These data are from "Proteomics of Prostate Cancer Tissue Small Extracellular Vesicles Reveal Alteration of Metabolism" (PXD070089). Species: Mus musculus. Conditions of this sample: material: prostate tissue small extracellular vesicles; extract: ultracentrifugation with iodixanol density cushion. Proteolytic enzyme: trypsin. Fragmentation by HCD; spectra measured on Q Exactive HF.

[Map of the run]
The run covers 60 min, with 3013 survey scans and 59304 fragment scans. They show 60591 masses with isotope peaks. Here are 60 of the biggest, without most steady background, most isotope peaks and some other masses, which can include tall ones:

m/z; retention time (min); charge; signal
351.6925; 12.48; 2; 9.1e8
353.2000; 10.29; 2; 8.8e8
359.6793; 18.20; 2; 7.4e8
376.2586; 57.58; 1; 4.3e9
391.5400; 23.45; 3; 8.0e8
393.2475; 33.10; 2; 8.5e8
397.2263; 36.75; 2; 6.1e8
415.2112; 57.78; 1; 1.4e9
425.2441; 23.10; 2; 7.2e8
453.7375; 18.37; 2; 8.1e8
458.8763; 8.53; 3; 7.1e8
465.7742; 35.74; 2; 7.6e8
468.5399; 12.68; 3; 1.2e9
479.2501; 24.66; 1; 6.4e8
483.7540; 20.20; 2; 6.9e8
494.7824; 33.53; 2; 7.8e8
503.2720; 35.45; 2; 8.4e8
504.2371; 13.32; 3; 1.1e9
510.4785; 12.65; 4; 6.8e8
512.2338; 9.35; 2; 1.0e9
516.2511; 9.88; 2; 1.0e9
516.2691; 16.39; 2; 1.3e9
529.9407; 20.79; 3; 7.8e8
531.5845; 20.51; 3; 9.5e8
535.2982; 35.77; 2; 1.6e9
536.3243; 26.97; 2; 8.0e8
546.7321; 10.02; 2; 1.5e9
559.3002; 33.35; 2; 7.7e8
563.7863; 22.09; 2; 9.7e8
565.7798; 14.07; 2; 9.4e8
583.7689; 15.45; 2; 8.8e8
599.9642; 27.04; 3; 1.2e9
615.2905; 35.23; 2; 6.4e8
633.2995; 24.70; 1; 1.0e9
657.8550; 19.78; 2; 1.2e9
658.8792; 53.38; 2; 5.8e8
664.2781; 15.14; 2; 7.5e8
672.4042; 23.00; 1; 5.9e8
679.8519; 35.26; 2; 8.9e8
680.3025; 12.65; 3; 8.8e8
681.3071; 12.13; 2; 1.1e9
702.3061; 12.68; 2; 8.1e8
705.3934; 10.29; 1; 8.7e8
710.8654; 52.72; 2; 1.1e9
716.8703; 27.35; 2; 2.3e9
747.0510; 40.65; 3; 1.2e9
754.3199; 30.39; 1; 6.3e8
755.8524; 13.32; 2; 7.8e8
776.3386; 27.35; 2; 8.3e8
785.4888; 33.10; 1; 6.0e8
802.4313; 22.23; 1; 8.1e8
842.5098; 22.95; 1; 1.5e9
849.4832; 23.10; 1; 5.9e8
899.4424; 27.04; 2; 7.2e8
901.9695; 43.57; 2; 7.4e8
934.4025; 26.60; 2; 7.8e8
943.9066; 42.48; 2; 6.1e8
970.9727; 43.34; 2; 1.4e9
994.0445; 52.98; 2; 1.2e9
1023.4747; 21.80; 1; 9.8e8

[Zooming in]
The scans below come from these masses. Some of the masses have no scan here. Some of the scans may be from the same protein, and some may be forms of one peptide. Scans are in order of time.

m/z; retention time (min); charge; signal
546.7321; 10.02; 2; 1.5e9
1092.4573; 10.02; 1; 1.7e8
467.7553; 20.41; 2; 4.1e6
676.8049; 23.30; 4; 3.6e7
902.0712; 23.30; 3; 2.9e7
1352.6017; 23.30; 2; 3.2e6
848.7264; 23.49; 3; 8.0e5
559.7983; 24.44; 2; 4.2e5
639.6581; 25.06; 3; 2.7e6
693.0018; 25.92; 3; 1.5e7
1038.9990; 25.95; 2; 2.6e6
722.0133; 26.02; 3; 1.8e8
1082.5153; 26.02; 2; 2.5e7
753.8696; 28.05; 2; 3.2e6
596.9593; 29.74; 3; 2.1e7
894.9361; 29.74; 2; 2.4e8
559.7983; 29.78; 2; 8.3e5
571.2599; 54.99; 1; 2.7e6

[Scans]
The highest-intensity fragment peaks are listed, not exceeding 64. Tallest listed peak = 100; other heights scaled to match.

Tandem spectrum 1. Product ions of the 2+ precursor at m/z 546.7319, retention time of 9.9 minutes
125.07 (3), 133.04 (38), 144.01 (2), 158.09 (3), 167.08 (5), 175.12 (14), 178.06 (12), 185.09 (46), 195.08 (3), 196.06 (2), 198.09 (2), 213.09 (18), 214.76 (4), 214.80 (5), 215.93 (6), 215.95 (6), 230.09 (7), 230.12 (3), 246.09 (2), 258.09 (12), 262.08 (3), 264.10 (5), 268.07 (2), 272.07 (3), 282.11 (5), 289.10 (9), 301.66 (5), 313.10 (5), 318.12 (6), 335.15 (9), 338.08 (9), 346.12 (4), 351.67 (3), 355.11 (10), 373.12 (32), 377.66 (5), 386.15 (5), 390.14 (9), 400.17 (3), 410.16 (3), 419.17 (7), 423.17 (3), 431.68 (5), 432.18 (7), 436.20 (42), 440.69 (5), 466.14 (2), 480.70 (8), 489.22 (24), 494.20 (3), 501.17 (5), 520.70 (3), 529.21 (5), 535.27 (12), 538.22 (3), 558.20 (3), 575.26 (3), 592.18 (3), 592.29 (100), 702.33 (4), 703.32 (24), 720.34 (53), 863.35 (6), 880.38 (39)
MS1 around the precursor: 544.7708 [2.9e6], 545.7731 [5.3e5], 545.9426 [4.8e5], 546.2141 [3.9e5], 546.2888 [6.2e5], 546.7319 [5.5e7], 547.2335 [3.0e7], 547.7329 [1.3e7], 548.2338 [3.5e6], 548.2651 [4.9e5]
Peak identities: [(133.04, "C(cam) immonium"), (158.09, "y1-NH3"), (175.12, "y1"), (185.09, "a2"), (195.08, "b2-H2O"), (213.09, "b2"), (258.09, "internal-PC(cam)"), (262.08, "internal-TC(cam)"), (289.10, "internal-C(cam)Q"), (318.12, "y2-NH3"), (335.15, "y2"), (346.12, "internal-C(cam)QG"), (351.67, "y6-H2O^2"), (355.11, "b3-H2O"), (373.12, "b3"), (386.15, "internal-PC(cam)Q"), (419.17, "y3-NH3"), (431.68, "y7-H2O^2"), (432.18, "y7-NH3^2"), (436.20, "y3"), (440.69, "y7^2"), (480.70, "y8-NH3^2"), (489.22, "y8^2"), (501.17, "b4"), (535.27, "y4"), (538.22, "precursor-NH3^2"), (558.20, "b5"), (575.26, "y5-NH3"), (592.29, "y5"), (702.33, "y6-H2O"), (703.32, "y6-NH3"), (720.34, "y6"), (863.35, "y7-NH3"), (880.38, "y7")]
Candidate sequences:
  DPC(cam)QGVTC(cam)R | 0.99
Source protein: Mucin-2 (Fcgbpl1, E9PVG8)

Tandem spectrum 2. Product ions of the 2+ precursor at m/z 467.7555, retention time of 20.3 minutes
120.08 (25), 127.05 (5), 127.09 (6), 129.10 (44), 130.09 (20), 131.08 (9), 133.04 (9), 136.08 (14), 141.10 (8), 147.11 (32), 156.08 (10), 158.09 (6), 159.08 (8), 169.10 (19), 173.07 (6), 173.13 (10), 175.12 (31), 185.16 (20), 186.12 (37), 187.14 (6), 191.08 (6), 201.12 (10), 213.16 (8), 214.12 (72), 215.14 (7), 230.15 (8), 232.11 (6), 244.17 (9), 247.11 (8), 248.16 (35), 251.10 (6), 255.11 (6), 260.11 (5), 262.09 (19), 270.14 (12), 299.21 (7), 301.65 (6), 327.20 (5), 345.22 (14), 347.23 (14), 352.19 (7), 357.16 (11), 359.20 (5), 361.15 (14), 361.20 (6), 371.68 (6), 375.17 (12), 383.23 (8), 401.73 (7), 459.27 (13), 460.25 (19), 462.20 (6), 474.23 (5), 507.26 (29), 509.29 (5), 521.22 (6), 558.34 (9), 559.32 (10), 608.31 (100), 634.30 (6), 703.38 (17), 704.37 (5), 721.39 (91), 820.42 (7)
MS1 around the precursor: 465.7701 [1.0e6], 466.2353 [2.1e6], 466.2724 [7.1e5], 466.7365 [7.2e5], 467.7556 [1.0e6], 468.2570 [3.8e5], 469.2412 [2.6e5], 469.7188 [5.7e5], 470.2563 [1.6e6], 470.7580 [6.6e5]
Peak identities: [(129.10, "y1-H2O"), (130.09, "y1-NH3"), (133.04, "C(cam) immonium"), (147.11, "y1"), (173.13, "internal-VT-CO"), (185.16, "internal-VL-CO"), (186.12, "a3"), (201.12, "internal-VT"), (213.16, "internal-VL"), (214.12, "b3"), (230.15, "y2-H2O"), (232.11, "internal-C(cam)V-CO"), (248.16, "y2"), (260.11, "internal-C(cam)V"), (262.09, "internal-TC(cam)"), (299.21, "a4"), (327.20, "b4"), (347.23, "y3"), (352.19, "y6-H2O^2"), (357.16, "internal-LTC(cam)-H2O"), (361.15, "internal-TC(cam)V"), (361.20, "y6^2"), (375.17, "internal-LTC(cam)"), (401.73, "y7-H2O^2"), (462.20, "internal-TC(cam)VT"), (474.23, "internal-VLTC(cam)"), (507.26, "y4"), (608.31, "y5"), (703.38, "y6-H2O"), (721.39, "y6")]
Candidate sequences:
  GGVLTC(cam)VTK | 0.99
Source protein: Mucin-2 (Fcgbpl1, E9PVG8)

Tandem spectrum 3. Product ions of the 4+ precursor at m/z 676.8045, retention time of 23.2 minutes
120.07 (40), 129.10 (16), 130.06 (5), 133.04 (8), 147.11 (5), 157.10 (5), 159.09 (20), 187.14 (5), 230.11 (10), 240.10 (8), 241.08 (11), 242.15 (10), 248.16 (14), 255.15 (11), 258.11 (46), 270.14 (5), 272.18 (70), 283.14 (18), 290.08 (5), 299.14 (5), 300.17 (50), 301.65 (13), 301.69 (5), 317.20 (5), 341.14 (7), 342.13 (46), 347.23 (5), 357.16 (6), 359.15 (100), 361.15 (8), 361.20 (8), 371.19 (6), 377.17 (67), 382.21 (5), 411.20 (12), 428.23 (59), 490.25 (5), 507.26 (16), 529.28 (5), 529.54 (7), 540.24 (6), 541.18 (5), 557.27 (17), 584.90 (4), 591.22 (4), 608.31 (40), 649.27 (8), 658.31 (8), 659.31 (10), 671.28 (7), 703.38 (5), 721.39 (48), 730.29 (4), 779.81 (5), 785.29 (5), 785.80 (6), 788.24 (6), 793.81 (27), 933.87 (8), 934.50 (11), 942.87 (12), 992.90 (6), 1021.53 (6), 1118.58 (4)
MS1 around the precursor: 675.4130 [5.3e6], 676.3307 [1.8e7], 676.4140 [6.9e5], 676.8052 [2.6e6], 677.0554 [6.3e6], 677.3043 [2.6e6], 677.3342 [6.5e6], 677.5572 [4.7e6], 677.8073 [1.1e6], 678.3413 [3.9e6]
Compared with scan 2, this peptide measures about 1769.69 Da heavier. Shared peaks include scan 2's y1, y2, y3, y4, y5, y6 and y6^2.
Peak identities: [(129.10, "y1-H2O"), (133.04, "a1"), (147.11, "y1"), (248.16, "y2"), (283.14, "internal-PGQ"), (299.14, "internal-PSGG"), (347.23, "y3"), (361.20, "y6^2"), (382.21, "internal-PGQV"), (507.26, "y4"), (529.54, "b13^3"), (541.18, "b4"), (591.22, "b10-NH3^2"), (608.31, "y5"), (649.27, "b11^2"), (671.28, "internal-PGQVC(cam)E"), (703.38, "y6-H2O"), (721.39, "y6"), (785.29, "b13-NH3^2"), (785.80, "b13-NH3^2 M+1"), (788.24, "b6"), (793.81, "b13^2"), (933.87, "b17-H2O^2"), (934.50, "y9"), (942.87, "b17^2"), (1021.53, "y10"), (1118.58, "y11")]
Candidate sequences:
  C(cam)QDHSC(cam)KPGQVC(cam)EPSGGVLTC(cam)VTK | 0.99
Source protein: Mucin-2 (Fcgbpl1, E9PVG8)

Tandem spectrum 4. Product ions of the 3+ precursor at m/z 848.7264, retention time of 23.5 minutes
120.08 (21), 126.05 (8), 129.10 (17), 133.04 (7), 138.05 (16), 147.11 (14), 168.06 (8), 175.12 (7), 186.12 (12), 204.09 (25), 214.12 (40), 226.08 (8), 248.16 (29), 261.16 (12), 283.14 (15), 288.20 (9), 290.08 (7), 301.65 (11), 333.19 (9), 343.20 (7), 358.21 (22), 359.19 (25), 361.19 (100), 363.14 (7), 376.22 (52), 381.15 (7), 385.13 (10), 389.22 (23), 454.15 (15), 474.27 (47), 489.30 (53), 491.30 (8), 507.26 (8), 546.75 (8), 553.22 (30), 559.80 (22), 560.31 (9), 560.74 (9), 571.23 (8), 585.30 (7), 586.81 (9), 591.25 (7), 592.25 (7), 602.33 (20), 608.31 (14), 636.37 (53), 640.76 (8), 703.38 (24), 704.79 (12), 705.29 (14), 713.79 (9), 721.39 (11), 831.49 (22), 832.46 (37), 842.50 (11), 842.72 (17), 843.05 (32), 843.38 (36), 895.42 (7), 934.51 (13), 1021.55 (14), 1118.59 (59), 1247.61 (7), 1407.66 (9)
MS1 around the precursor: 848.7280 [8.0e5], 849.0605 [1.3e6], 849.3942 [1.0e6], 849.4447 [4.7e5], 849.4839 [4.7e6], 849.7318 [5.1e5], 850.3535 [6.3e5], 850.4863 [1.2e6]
Compared with scan 3, this peptide measures about 160.03 Da lighter. The peaks in common include that scan's y1, y2, y4, y5, y6, y9, y10 and y11. Shifted by that mass, divided by the ion's charge: that scan's b4 to 381.15 (b3 here), b13^2 to 713.79 (b12^2 here).
Peak identities: [(129.10, "y1-H2O"), (133.04, "C(cam) immonium"), (147.11, "y1"), (214.12, "internal-GGV"), (226.08, "b2-H2O"), (248.16, "y2"), (283.14, "internal-PGQ"), (363.14, "b3-H2O"), (381.15, "b3"), (385.13, "internal-HSC(cam)"), (507.26, "y4"), (559.80, "y11^2"), (560.74, "b10-NH3^2"), (608.31, "y5"), (640.76, "b11-NH3^2"), (703.38, "y6-H2O"), (704.79, "b12-H2O^2"), (705.29, "b12-NH3^2"), (713.79, "b12^2"), (721.39, "y6"), (842.72, "precursor-H2O^3"), (843.05, "precursor-NH3^3"), (934.51, "y9"), (1021.55, "y10"), (1118.59, "y11"), (1247.61, "y12"), (1407.66, "y13")]
Candidate sequences:
  QDHSC(cam)KPGQVC(cam)EPSGGVLTC(cam)VTK | 0.99
Source protein: Mucin-2 (Fcgbpl1, E9PVG8)

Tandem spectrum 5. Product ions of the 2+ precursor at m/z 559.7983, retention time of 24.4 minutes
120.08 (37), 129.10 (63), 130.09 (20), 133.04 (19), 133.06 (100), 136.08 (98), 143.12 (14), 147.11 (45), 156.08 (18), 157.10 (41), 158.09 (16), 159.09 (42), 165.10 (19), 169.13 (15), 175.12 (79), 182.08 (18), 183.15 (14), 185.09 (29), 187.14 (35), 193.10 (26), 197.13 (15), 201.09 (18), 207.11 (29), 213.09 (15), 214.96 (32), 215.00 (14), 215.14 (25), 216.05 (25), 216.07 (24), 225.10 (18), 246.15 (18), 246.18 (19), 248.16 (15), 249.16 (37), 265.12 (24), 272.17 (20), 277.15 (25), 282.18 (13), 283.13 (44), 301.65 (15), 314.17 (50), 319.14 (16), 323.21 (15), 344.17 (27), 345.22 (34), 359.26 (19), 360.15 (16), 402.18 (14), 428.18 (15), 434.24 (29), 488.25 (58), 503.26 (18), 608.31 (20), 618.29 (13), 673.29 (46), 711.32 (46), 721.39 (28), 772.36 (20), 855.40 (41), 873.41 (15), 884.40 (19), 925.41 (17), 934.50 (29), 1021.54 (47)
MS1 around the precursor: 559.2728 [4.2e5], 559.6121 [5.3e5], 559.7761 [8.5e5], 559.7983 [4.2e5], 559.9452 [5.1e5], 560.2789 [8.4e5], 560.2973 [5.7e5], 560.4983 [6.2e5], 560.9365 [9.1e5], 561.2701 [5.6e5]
Against scan 2, this peptide measures about 184.09 Da heavier. Recurring here: scan 2's y1, y2, y5 and y6.
Peak identities: [(129.10, "y1-H2O"), (130.09, "y1-NH3"), (133.04, "C(cam) immonium"), (147.11, "y1"), (157.10, "a2"), (185.09, "b2"), (248.16, "y2"), (608.31, "y5"), (721.39, "y6"), (772.36, "b8"), (934.50, "y9"), (1021.54, "y10")]
Candidate sequences:
  PSGGVLTC(cam)VTK | 0.99
Source protein: Mucin-2 (Fcgbpl1, E9PVG8)

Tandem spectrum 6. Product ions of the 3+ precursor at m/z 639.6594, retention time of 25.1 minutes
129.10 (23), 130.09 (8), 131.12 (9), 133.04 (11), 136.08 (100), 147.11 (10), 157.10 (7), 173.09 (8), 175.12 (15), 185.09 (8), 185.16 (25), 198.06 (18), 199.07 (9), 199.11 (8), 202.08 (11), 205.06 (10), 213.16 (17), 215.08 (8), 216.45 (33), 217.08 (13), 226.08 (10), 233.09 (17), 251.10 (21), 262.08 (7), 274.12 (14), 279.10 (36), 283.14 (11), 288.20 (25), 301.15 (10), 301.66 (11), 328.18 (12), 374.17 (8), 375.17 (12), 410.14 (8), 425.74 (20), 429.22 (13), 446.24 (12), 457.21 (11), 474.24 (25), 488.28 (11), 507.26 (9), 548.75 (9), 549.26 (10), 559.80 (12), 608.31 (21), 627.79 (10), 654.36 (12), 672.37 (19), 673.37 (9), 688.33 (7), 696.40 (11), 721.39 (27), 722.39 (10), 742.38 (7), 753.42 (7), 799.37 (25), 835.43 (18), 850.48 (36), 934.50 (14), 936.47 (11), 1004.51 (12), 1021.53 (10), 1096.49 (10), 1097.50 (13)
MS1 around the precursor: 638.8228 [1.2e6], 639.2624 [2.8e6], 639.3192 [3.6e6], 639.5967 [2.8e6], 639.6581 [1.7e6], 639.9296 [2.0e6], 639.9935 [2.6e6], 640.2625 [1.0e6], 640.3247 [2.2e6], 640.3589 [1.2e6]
Compared with scan 4, this peptide measures about 627.20 Da lighter. Recurring here: that scan's y1, y4, y5, y6, y9, y10 and y11^2.
Peak identities: [(129.10, "y1-H2O"), (130.09, "y1-NH3"), (133.04, "C(cam) immonium"), (147.11, "y1"), (507.26, "y4"), (549.26, "b11^2"), (559.80, "y11^2"), (608.31, "y5"), (721.39, "y6"), (799.37, "b7"), (934.50, "y9"), (1004.51, "y10-NH3"), (1021.53, "y10"), (1097.50, "b11")]
Candidate sequences:
  KPGQVC(cam)EPSGGVLTC(cam)VTK | 0.90
Source protein: Mucin-2 (Fcgbpl1, E9PVG8)

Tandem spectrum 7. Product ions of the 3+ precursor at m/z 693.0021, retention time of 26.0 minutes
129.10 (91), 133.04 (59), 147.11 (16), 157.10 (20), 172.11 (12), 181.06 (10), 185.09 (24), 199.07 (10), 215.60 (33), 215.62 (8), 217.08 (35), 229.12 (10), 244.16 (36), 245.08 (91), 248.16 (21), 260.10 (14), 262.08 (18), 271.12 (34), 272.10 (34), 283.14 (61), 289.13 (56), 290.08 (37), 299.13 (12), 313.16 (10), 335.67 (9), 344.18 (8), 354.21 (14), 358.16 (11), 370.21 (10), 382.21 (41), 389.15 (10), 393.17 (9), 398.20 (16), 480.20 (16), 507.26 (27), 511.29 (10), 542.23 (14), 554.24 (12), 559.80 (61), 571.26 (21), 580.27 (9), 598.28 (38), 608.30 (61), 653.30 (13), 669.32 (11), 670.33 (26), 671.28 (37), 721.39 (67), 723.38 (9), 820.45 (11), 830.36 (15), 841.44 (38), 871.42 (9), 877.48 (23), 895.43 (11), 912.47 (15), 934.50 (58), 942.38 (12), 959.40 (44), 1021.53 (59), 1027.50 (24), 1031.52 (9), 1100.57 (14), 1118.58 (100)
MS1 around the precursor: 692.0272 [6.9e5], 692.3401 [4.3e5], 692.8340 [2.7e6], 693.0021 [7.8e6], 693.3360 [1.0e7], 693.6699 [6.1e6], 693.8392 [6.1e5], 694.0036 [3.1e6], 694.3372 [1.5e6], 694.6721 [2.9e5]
Relative to scan 6, this peptide measures about 160.03 Da heavier. The peaks in common include scan 6's y1, y4, y5, y6, y9, y10 and y11^2. Shifted by that mass: scan 6's b7 to 959.40 (b8 here).
Peak identities: [(129.10, "y1-H2O"), (133.04, "a1"), (147.11, "y1"), (157.10, "internal-GV"), (185.09, "internal-PS"), (248.16, "y2"), (260.10, "internal-VC(cam)"), (262.08, "internal-TC(cam)"), (271.12, "b2-H2O"), (272.10, "b2-NH3"), (283.14, "internal-PGQ"), (289.13, "b2"), (290.08, "internal-C(cam)E"), (299.13, "internal-PSGG"), (335.67, "b6^2"), (382.21, "internal-PGQV"), (389.15, "internal-VC(cam)E"), (398.20, "internal-PSGGV"), (480.20, "b8^2"), (507.26, "y4"), (511.29, "internal-PSGGVL"), (542.23, "internal-PGQVC(cam)"), (554.24, "b5-NH3"), (559.80, "y11^2"), (571.26, "b5"), (608.30, "y5"), (653.30, "b6-NH3"), (670.33, "b6"), (671.28, "internal-PGQVC(cam)E"), (721.39, "y6"), (820.45, "y7"), (830.36, "b7"), (877.48, "y8"), (934.50, "y9"), (942.38, "b8-NH3"), (959.40, "b8"), (1021.53, "y10"), (1100.57, "y11-H2O"), (1118.58, "y11")]
Candidate sequences:
  C(cam)KPGQVC(cam)EPSGGVLTC(cam)VTK | 0.99
Source protein: Mucin-2 (Fcgbpl1, E9PVG8)

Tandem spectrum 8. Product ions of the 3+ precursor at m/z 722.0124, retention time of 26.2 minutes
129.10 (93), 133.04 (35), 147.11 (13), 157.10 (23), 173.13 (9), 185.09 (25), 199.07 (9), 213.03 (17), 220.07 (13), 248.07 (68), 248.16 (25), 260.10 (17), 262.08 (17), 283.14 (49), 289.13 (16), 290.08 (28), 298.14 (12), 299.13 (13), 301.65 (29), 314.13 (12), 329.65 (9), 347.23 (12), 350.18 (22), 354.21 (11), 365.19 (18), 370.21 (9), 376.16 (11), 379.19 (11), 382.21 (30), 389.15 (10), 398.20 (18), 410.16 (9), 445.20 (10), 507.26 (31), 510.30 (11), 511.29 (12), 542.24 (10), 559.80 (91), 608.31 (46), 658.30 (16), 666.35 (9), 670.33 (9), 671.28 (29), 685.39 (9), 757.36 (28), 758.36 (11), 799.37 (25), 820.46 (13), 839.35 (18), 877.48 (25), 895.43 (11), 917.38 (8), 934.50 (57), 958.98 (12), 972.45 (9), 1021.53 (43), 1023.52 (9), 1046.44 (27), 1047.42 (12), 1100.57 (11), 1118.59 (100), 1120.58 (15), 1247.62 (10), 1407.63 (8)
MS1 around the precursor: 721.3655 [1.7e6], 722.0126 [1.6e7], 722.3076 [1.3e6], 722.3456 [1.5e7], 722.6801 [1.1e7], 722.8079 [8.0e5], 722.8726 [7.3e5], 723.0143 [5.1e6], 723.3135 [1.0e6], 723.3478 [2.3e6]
Relative to scan 7, the neutral mass is about 87.03 Da heavier. Recurring here: scan 7's y4, y5, y7, y8, y9, y10, y11 and y11^2. Moved by the same mass, divided by the ion's charge: scan 7's b2 to 376.16 (b3 here), b5 to 658.30 (b6 here), b6 to 757.36 (b7 here), b6^2 to 379.19 (b7^2 here), b8 to 1046.44 (b9 here).
Peak identities: [(129.10, "y1-H2O"), (133.04, "C(cam) immonium"), (147.11, "y1"), (157.10, "internal-GV"), (185.09, "internal-PS"), (220.07, "a2"), (248.07, "b2"), (248.16, "y2"), (260.10, "internal-VC(cam)"), (262.08, "internal-TC(cam)"), (283.14, "internal-PGQ"), (289.13, "internal-C(cam)K"), (290.08, "internal-C(cam)E"), (299.13, "internal-PSGG"), (314.13, "internal-EPS"), (329.65, "b6^2"), (347.23, "y3"), (376.16, "b3"), (379.19, "b7^2"), (382.21, "internal-PGQV"), (389.15, "internal-VC(cam)E"), (398.20, "internal-PSGGV"), (507.26, "y4"), (511.29, "internal-PSGGVL"), (542.24, "internal-PGQVC(cam)"), (559.80, "y11^2"), (608.31, "y5"), (658.30, "b6"), (671.28, "internal-PGQVC(cam)E"), (757.36, "b7"), (820.46, "y7"), (877.48, "y8"), (934.50, "y9"), (958.98, "y18^2"), (1021.53, "y10"), (1046.44, "b9"), (1100.57, "y11-H2O"), (1118.59, "y11"), (1247.62, "y12")]
Candidate sequences:
  SC(cam)KPGQVC(cam)EPSGGVLTC(cam)VTK | 0.99
Source protein: Mucin-2 (Fcgbpl1, E9PVG8)

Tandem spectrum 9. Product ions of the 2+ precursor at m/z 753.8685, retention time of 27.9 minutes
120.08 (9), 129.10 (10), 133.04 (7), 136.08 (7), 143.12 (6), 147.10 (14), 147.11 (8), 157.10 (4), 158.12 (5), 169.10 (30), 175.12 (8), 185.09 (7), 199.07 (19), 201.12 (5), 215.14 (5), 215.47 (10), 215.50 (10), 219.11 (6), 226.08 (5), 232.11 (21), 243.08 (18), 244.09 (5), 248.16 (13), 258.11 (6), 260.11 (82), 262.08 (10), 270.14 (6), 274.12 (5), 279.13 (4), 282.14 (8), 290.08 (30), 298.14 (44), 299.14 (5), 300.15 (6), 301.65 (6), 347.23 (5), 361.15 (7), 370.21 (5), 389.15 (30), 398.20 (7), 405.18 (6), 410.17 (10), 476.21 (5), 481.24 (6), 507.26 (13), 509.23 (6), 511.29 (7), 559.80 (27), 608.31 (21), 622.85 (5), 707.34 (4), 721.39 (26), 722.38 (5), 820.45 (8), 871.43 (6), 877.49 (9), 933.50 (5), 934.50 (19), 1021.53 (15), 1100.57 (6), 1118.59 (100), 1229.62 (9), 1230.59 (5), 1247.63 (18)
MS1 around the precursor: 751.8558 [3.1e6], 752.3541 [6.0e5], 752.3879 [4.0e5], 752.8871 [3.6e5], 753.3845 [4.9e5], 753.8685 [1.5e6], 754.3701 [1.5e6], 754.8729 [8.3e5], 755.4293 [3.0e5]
Against scan 5, the neutral mass is about 388.14 Da heavier. The peaks in common include that scan's y1, y2, y5, y6, y9 and y10.
Peak identities: [(129.10, "y1-H2O"), (133.04, "C(cam) immonium"), (147.11, "y1"), (157.10, "internal-GV"), (185.09, "internal-PS"), (201.12, "internal-VT"), (215.14, "internal-LT"), (232.11, "a2"), (248.16, "y2"), (260.11, "b2"), (262.08, "internal-TC(cam)"), (290.08, "internal-C(cam)E"), (347.23, "y3"), (361.15, "a3"), (389.15, "b3"), (398.20, "internal-PSGGV"), (507.26, "y4"), (511.29, "internal-PSGGVL"), (559.80, "y11^2"), (608.31, "y5"), (721.39, "y6"), (820.45, "y7"), (877.49, "y8"), (934.50, "y9"), (1021.53, "y10"), (1100.57, "y11-H2O"), (1118.59, "y11"), (1229.62, "y12-H2O"), (1230.59, "y12-NH3"), (1247.63, "y12")]
Candidate sequences:
  VC(cam)EPSGGVLTC(cam)VTK | 0.99
Source protein: Mucin-2 (Fcgbpl1, E9PVG8)

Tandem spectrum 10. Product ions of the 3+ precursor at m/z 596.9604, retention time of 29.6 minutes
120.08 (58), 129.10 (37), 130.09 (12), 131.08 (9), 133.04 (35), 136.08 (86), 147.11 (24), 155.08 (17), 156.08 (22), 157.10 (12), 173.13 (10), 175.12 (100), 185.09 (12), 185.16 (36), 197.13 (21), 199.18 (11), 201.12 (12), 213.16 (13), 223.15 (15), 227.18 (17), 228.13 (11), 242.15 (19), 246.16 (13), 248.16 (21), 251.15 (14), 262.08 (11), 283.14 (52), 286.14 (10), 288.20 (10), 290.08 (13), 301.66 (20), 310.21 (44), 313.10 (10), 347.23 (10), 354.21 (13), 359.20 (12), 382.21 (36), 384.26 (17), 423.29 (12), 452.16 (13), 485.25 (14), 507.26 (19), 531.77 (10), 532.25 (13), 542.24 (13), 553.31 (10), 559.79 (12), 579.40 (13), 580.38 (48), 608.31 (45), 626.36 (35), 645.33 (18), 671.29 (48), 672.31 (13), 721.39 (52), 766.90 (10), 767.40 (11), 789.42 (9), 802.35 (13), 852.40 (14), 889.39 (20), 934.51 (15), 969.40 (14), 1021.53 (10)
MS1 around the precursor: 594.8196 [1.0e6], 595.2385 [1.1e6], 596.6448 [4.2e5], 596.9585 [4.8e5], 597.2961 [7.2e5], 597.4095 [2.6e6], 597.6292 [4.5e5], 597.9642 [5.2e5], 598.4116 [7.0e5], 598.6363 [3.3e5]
Against scan 6, the neutral mass is about 128.10 Da lighter. The peaks in common include scan 6's y1, y4, y5, y6, y9, y10 and y11^2. Shifted by that mass: that scan's b7 to 671.29 (b6 here), b11 to 969.40 (b10 here).
Peak identities: [(129.10, "y1-H2O"), (130.09, "y1-NH3"), (133.04, "C(cam) immonium"), (147.11, "y1"), (155.08, "b2"), (248.16, "y2"), (283.14, "b3"), (347.23, "y3"), (354.21, "a4"), (382.21, "b4"), (507.26, "y4"), (542.24, "b5"), (559.79, "y11^2"), (608.31, "y5"), (671.29, "b6"), (721.39, "y6"), (934.51, "y9"), (969.40, "b10"), (1021.53, "y10")]
Candidate sequences:
  PGQVC(cam)EPSGGVLTC(cam)VTK | 0.99
Source protein: Mucin-2 (Fcgbpl1, E9PVG8)

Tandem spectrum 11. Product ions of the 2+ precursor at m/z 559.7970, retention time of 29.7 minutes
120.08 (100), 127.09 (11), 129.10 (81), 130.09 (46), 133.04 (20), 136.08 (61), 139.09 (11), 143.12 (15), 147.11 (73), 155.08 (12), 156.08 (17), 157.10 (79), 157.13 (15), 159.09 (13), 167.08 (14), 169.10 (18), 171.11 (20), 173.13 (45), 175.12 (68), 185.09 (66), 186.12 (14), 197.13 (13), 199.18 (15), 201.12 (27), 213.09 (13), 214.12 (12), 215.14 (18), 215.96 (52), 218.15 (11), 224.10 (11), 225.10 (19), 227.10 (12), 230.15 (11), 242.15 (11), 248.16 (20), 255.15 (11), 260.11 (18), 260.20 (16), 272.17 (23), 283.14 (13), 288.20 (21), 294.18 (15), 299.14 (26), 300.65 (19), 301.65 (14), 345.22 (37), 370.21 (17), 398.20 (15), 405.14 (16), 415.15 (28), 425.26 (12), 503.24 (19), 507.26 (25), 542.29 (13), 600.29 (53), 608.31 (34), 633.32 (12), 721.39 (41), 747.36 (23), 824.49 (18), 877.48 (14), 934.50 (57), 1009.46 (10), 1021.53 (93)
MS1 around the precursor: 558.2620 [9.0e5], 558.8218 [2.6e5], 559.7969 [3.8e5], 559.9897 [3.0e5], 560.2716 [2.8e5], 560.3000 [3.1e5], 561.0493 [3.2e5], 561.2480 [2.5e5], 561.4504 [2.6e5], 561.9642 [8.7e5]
Same precursor as scan 5, but 5 min later. Shared peaks include that scan's b2, y1, y2, y5, y6, y9 and y10.
Peak identities: [(129.10, "y1-H2O"), (130.09, "y1-NH3"), (133.04, "C(cam) immonium"), (147.11, "y1"), (157.10, "a2"), (167.08, "b2-H2O"), (185.09, "b2"), (214.12, "a3"), (224.10, "b3-H2O"), (230.15, "y2-H2O"), (248.16, "y2"), (299.14, "b4"), (370.21, "a5"), (398.20, "b5"), (507.26, "y4"), (608.31, "y5"), (721.39, "y6"), (877.48, "y8"), (934.50, "y9"), (1021.53, "y10")]
Candidate sequences:
  PSGGVLTC(cam)VTK | 0.99
Source protein: Mucin-2 (Fcgbpl1, E9PVG8)

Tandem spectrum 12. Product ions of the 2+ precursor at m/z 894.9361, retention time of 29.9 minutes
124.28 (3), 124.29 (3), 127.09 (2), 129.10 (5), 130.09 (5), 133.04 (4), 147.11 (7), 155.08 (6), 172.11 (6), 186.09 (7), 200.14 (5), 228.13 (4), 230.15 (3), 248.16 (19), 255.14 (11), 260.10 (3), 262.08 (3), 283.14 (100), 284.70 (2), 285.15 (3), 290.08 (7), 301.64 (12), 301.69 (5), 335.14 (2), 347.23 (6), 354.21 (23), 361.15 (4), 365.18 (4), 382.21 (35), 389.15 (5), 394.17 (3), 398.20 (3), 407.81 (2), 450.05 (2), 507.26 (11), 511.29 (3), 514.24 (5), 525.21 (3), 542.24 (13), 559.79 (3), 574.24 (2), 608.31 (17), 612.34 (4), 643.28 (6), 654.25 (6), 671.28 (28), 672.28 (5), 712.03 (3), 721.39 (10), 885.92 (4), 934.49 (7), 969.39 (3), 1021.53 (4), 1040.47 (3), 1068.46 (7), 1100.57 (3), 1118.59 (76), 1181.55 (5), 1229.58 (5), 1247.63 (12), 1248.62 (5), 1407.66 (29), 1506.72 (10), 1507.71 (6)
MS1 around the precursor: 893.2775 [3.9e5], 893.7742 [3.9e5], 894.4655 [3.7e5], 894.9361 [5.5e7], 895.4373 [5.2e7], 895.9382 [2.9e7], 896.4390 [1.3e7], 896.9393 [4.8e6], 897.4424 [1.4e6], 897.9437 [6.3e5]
Same neutral mass as scan 10, in a different charge state and at about the same time. Shared peaks include that scan's y2, y3, y4, y5, y6, y9, y10 and y11^2.
Peak identities: [(127.09, "a2"), (129.10, "y1-H2O"), (130.09, "y1-NH3"), (133.04, "C(cam) immonium"), (147.11, "y1"), (155.08, "b2"), (186.09, "internal-GQ"), (200.14, "internal-QV-CO"), (228.13, "internal-QV"), (230.15, "y2-H2O"), (248.16, "y2"), (255.14, "a3"), (260.10, "internal-VC(cam)"), (262.08, "internal-TC(cam)"), (283.14, "b3"), (285.15, "internal-GQV"), (290.08, "internal-C(cam)E"), (347.23, "y3"), (354.21, "a4"), (361.15, "internal-TC(cam)V"), (365.18, "b4-NH3"), (382.21, "b4"), (389.15, "internal-VC(cam)E"), (398.20, "internal-PSGGV"), (507.26, "y4"), (511.29, "internal-PSGGVL"), (514.24, "a5"), (525.21, "b5-NH3"), (542.24, "b5"), (559.79, "y11^2"), (608.31, "y5"), (643.28, "a6"), (654.25, "b6-NH3"), (671.28, "b6"), (721.39, "y6"), (885.92, "precursor-H2O^2"), (934.49, "y9"), (969.39, "b10"), (1021.53, "y10"), (1068.46, "b11"), (1100.57, "y11-H2O"), (1118.59, "y11"), (1181.55, "b12"), (1247.63, "y12"), (1407.66, "y13"), (1506.72, "y14")]
Candidate sequences:
  PGQVC(cam)EPSGGVLTC(cam)VTK | 0.99
Source protein: Mucin-2 (Fcgbpl1, E9PVG8)

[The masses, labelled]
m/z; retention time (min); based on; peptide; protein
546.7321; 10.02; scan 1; DPC(cam)QGVTC(cam)R; Fcgbpl1
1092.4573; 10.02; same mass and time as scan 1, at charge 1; DPC(cam)QGVTC(cam)R; Fcgbpl1
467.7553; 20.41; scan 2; GGVLTC(cam)VTK; Fcgbpl1
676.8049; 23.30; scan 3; C(cam)QDHSC(cam)KPGQVC(cam)EPSGGVLTC(cam)VTK; Fcgbpl1
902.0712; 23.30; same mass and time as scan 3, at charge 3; C(cam)QDHSC(cam)KPGQVC(cam)EPSGGVLTC(cam)VTK; Fcgbpl1
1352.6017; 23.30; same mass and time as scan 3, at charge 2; C(cam)QDHSC(cam)KPGQVC(cam)EPSGGVLTC(cam)VTK; Fcgbpl1
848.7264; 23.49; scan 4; QDHSC(cam)KPGQVC(cam)EPSGGVLTC(cam)VTK; Fcgbpl1
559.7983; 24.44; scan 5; PSGGVLTC(cam)VTK; Fcgbpl1
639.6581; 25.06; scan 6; KPGQVC(cam)EPSGGVLTC(cam)VTK; Fcgbpl1
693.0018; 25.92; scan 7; C(cam)KPGQVC(cam)EPSGGVLTC(cam)VTK; Fcgbpl1
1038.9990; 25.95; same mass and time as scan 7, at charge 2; C(cam)KPGQVC(cam)EPSGGVLTC(cam)VTK; Fcgbpl1
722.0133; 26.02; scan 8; SC(cam)KPGQVC(cam)EPSGGVLTC(cam)VTK; Fcgbpl1
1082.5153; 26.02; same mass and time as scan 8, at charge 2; SC(cam)KPGQVC(cam)EPSGGVLTC(cam)VTK; Fcgbpl1
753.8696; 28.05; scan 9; VC(cam)EPSGGVLTC(cam)VTK; Fcgbpl1
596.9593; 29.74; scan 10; PGQVC(cam)EPSGGVLTC(cam)VTK; Fcgbpl1
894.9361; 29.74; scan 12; PGQVC(cam)EPSGGVLTC(cam)VTK; Fcgbpl1
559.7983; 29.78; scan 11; PSGGVLTC(cam)VTK; Fcgbpl1
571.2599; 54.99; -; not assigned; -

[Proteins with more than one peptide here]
- Scans 1, 2, 3, 4, 5, 6, 7, 8, 9, 10, 11 and 12: 10 peptides of Mucin-2 (Fcgbpl1, E9PVG8). These scans cover residues 1198-1230 of its 2581 residues.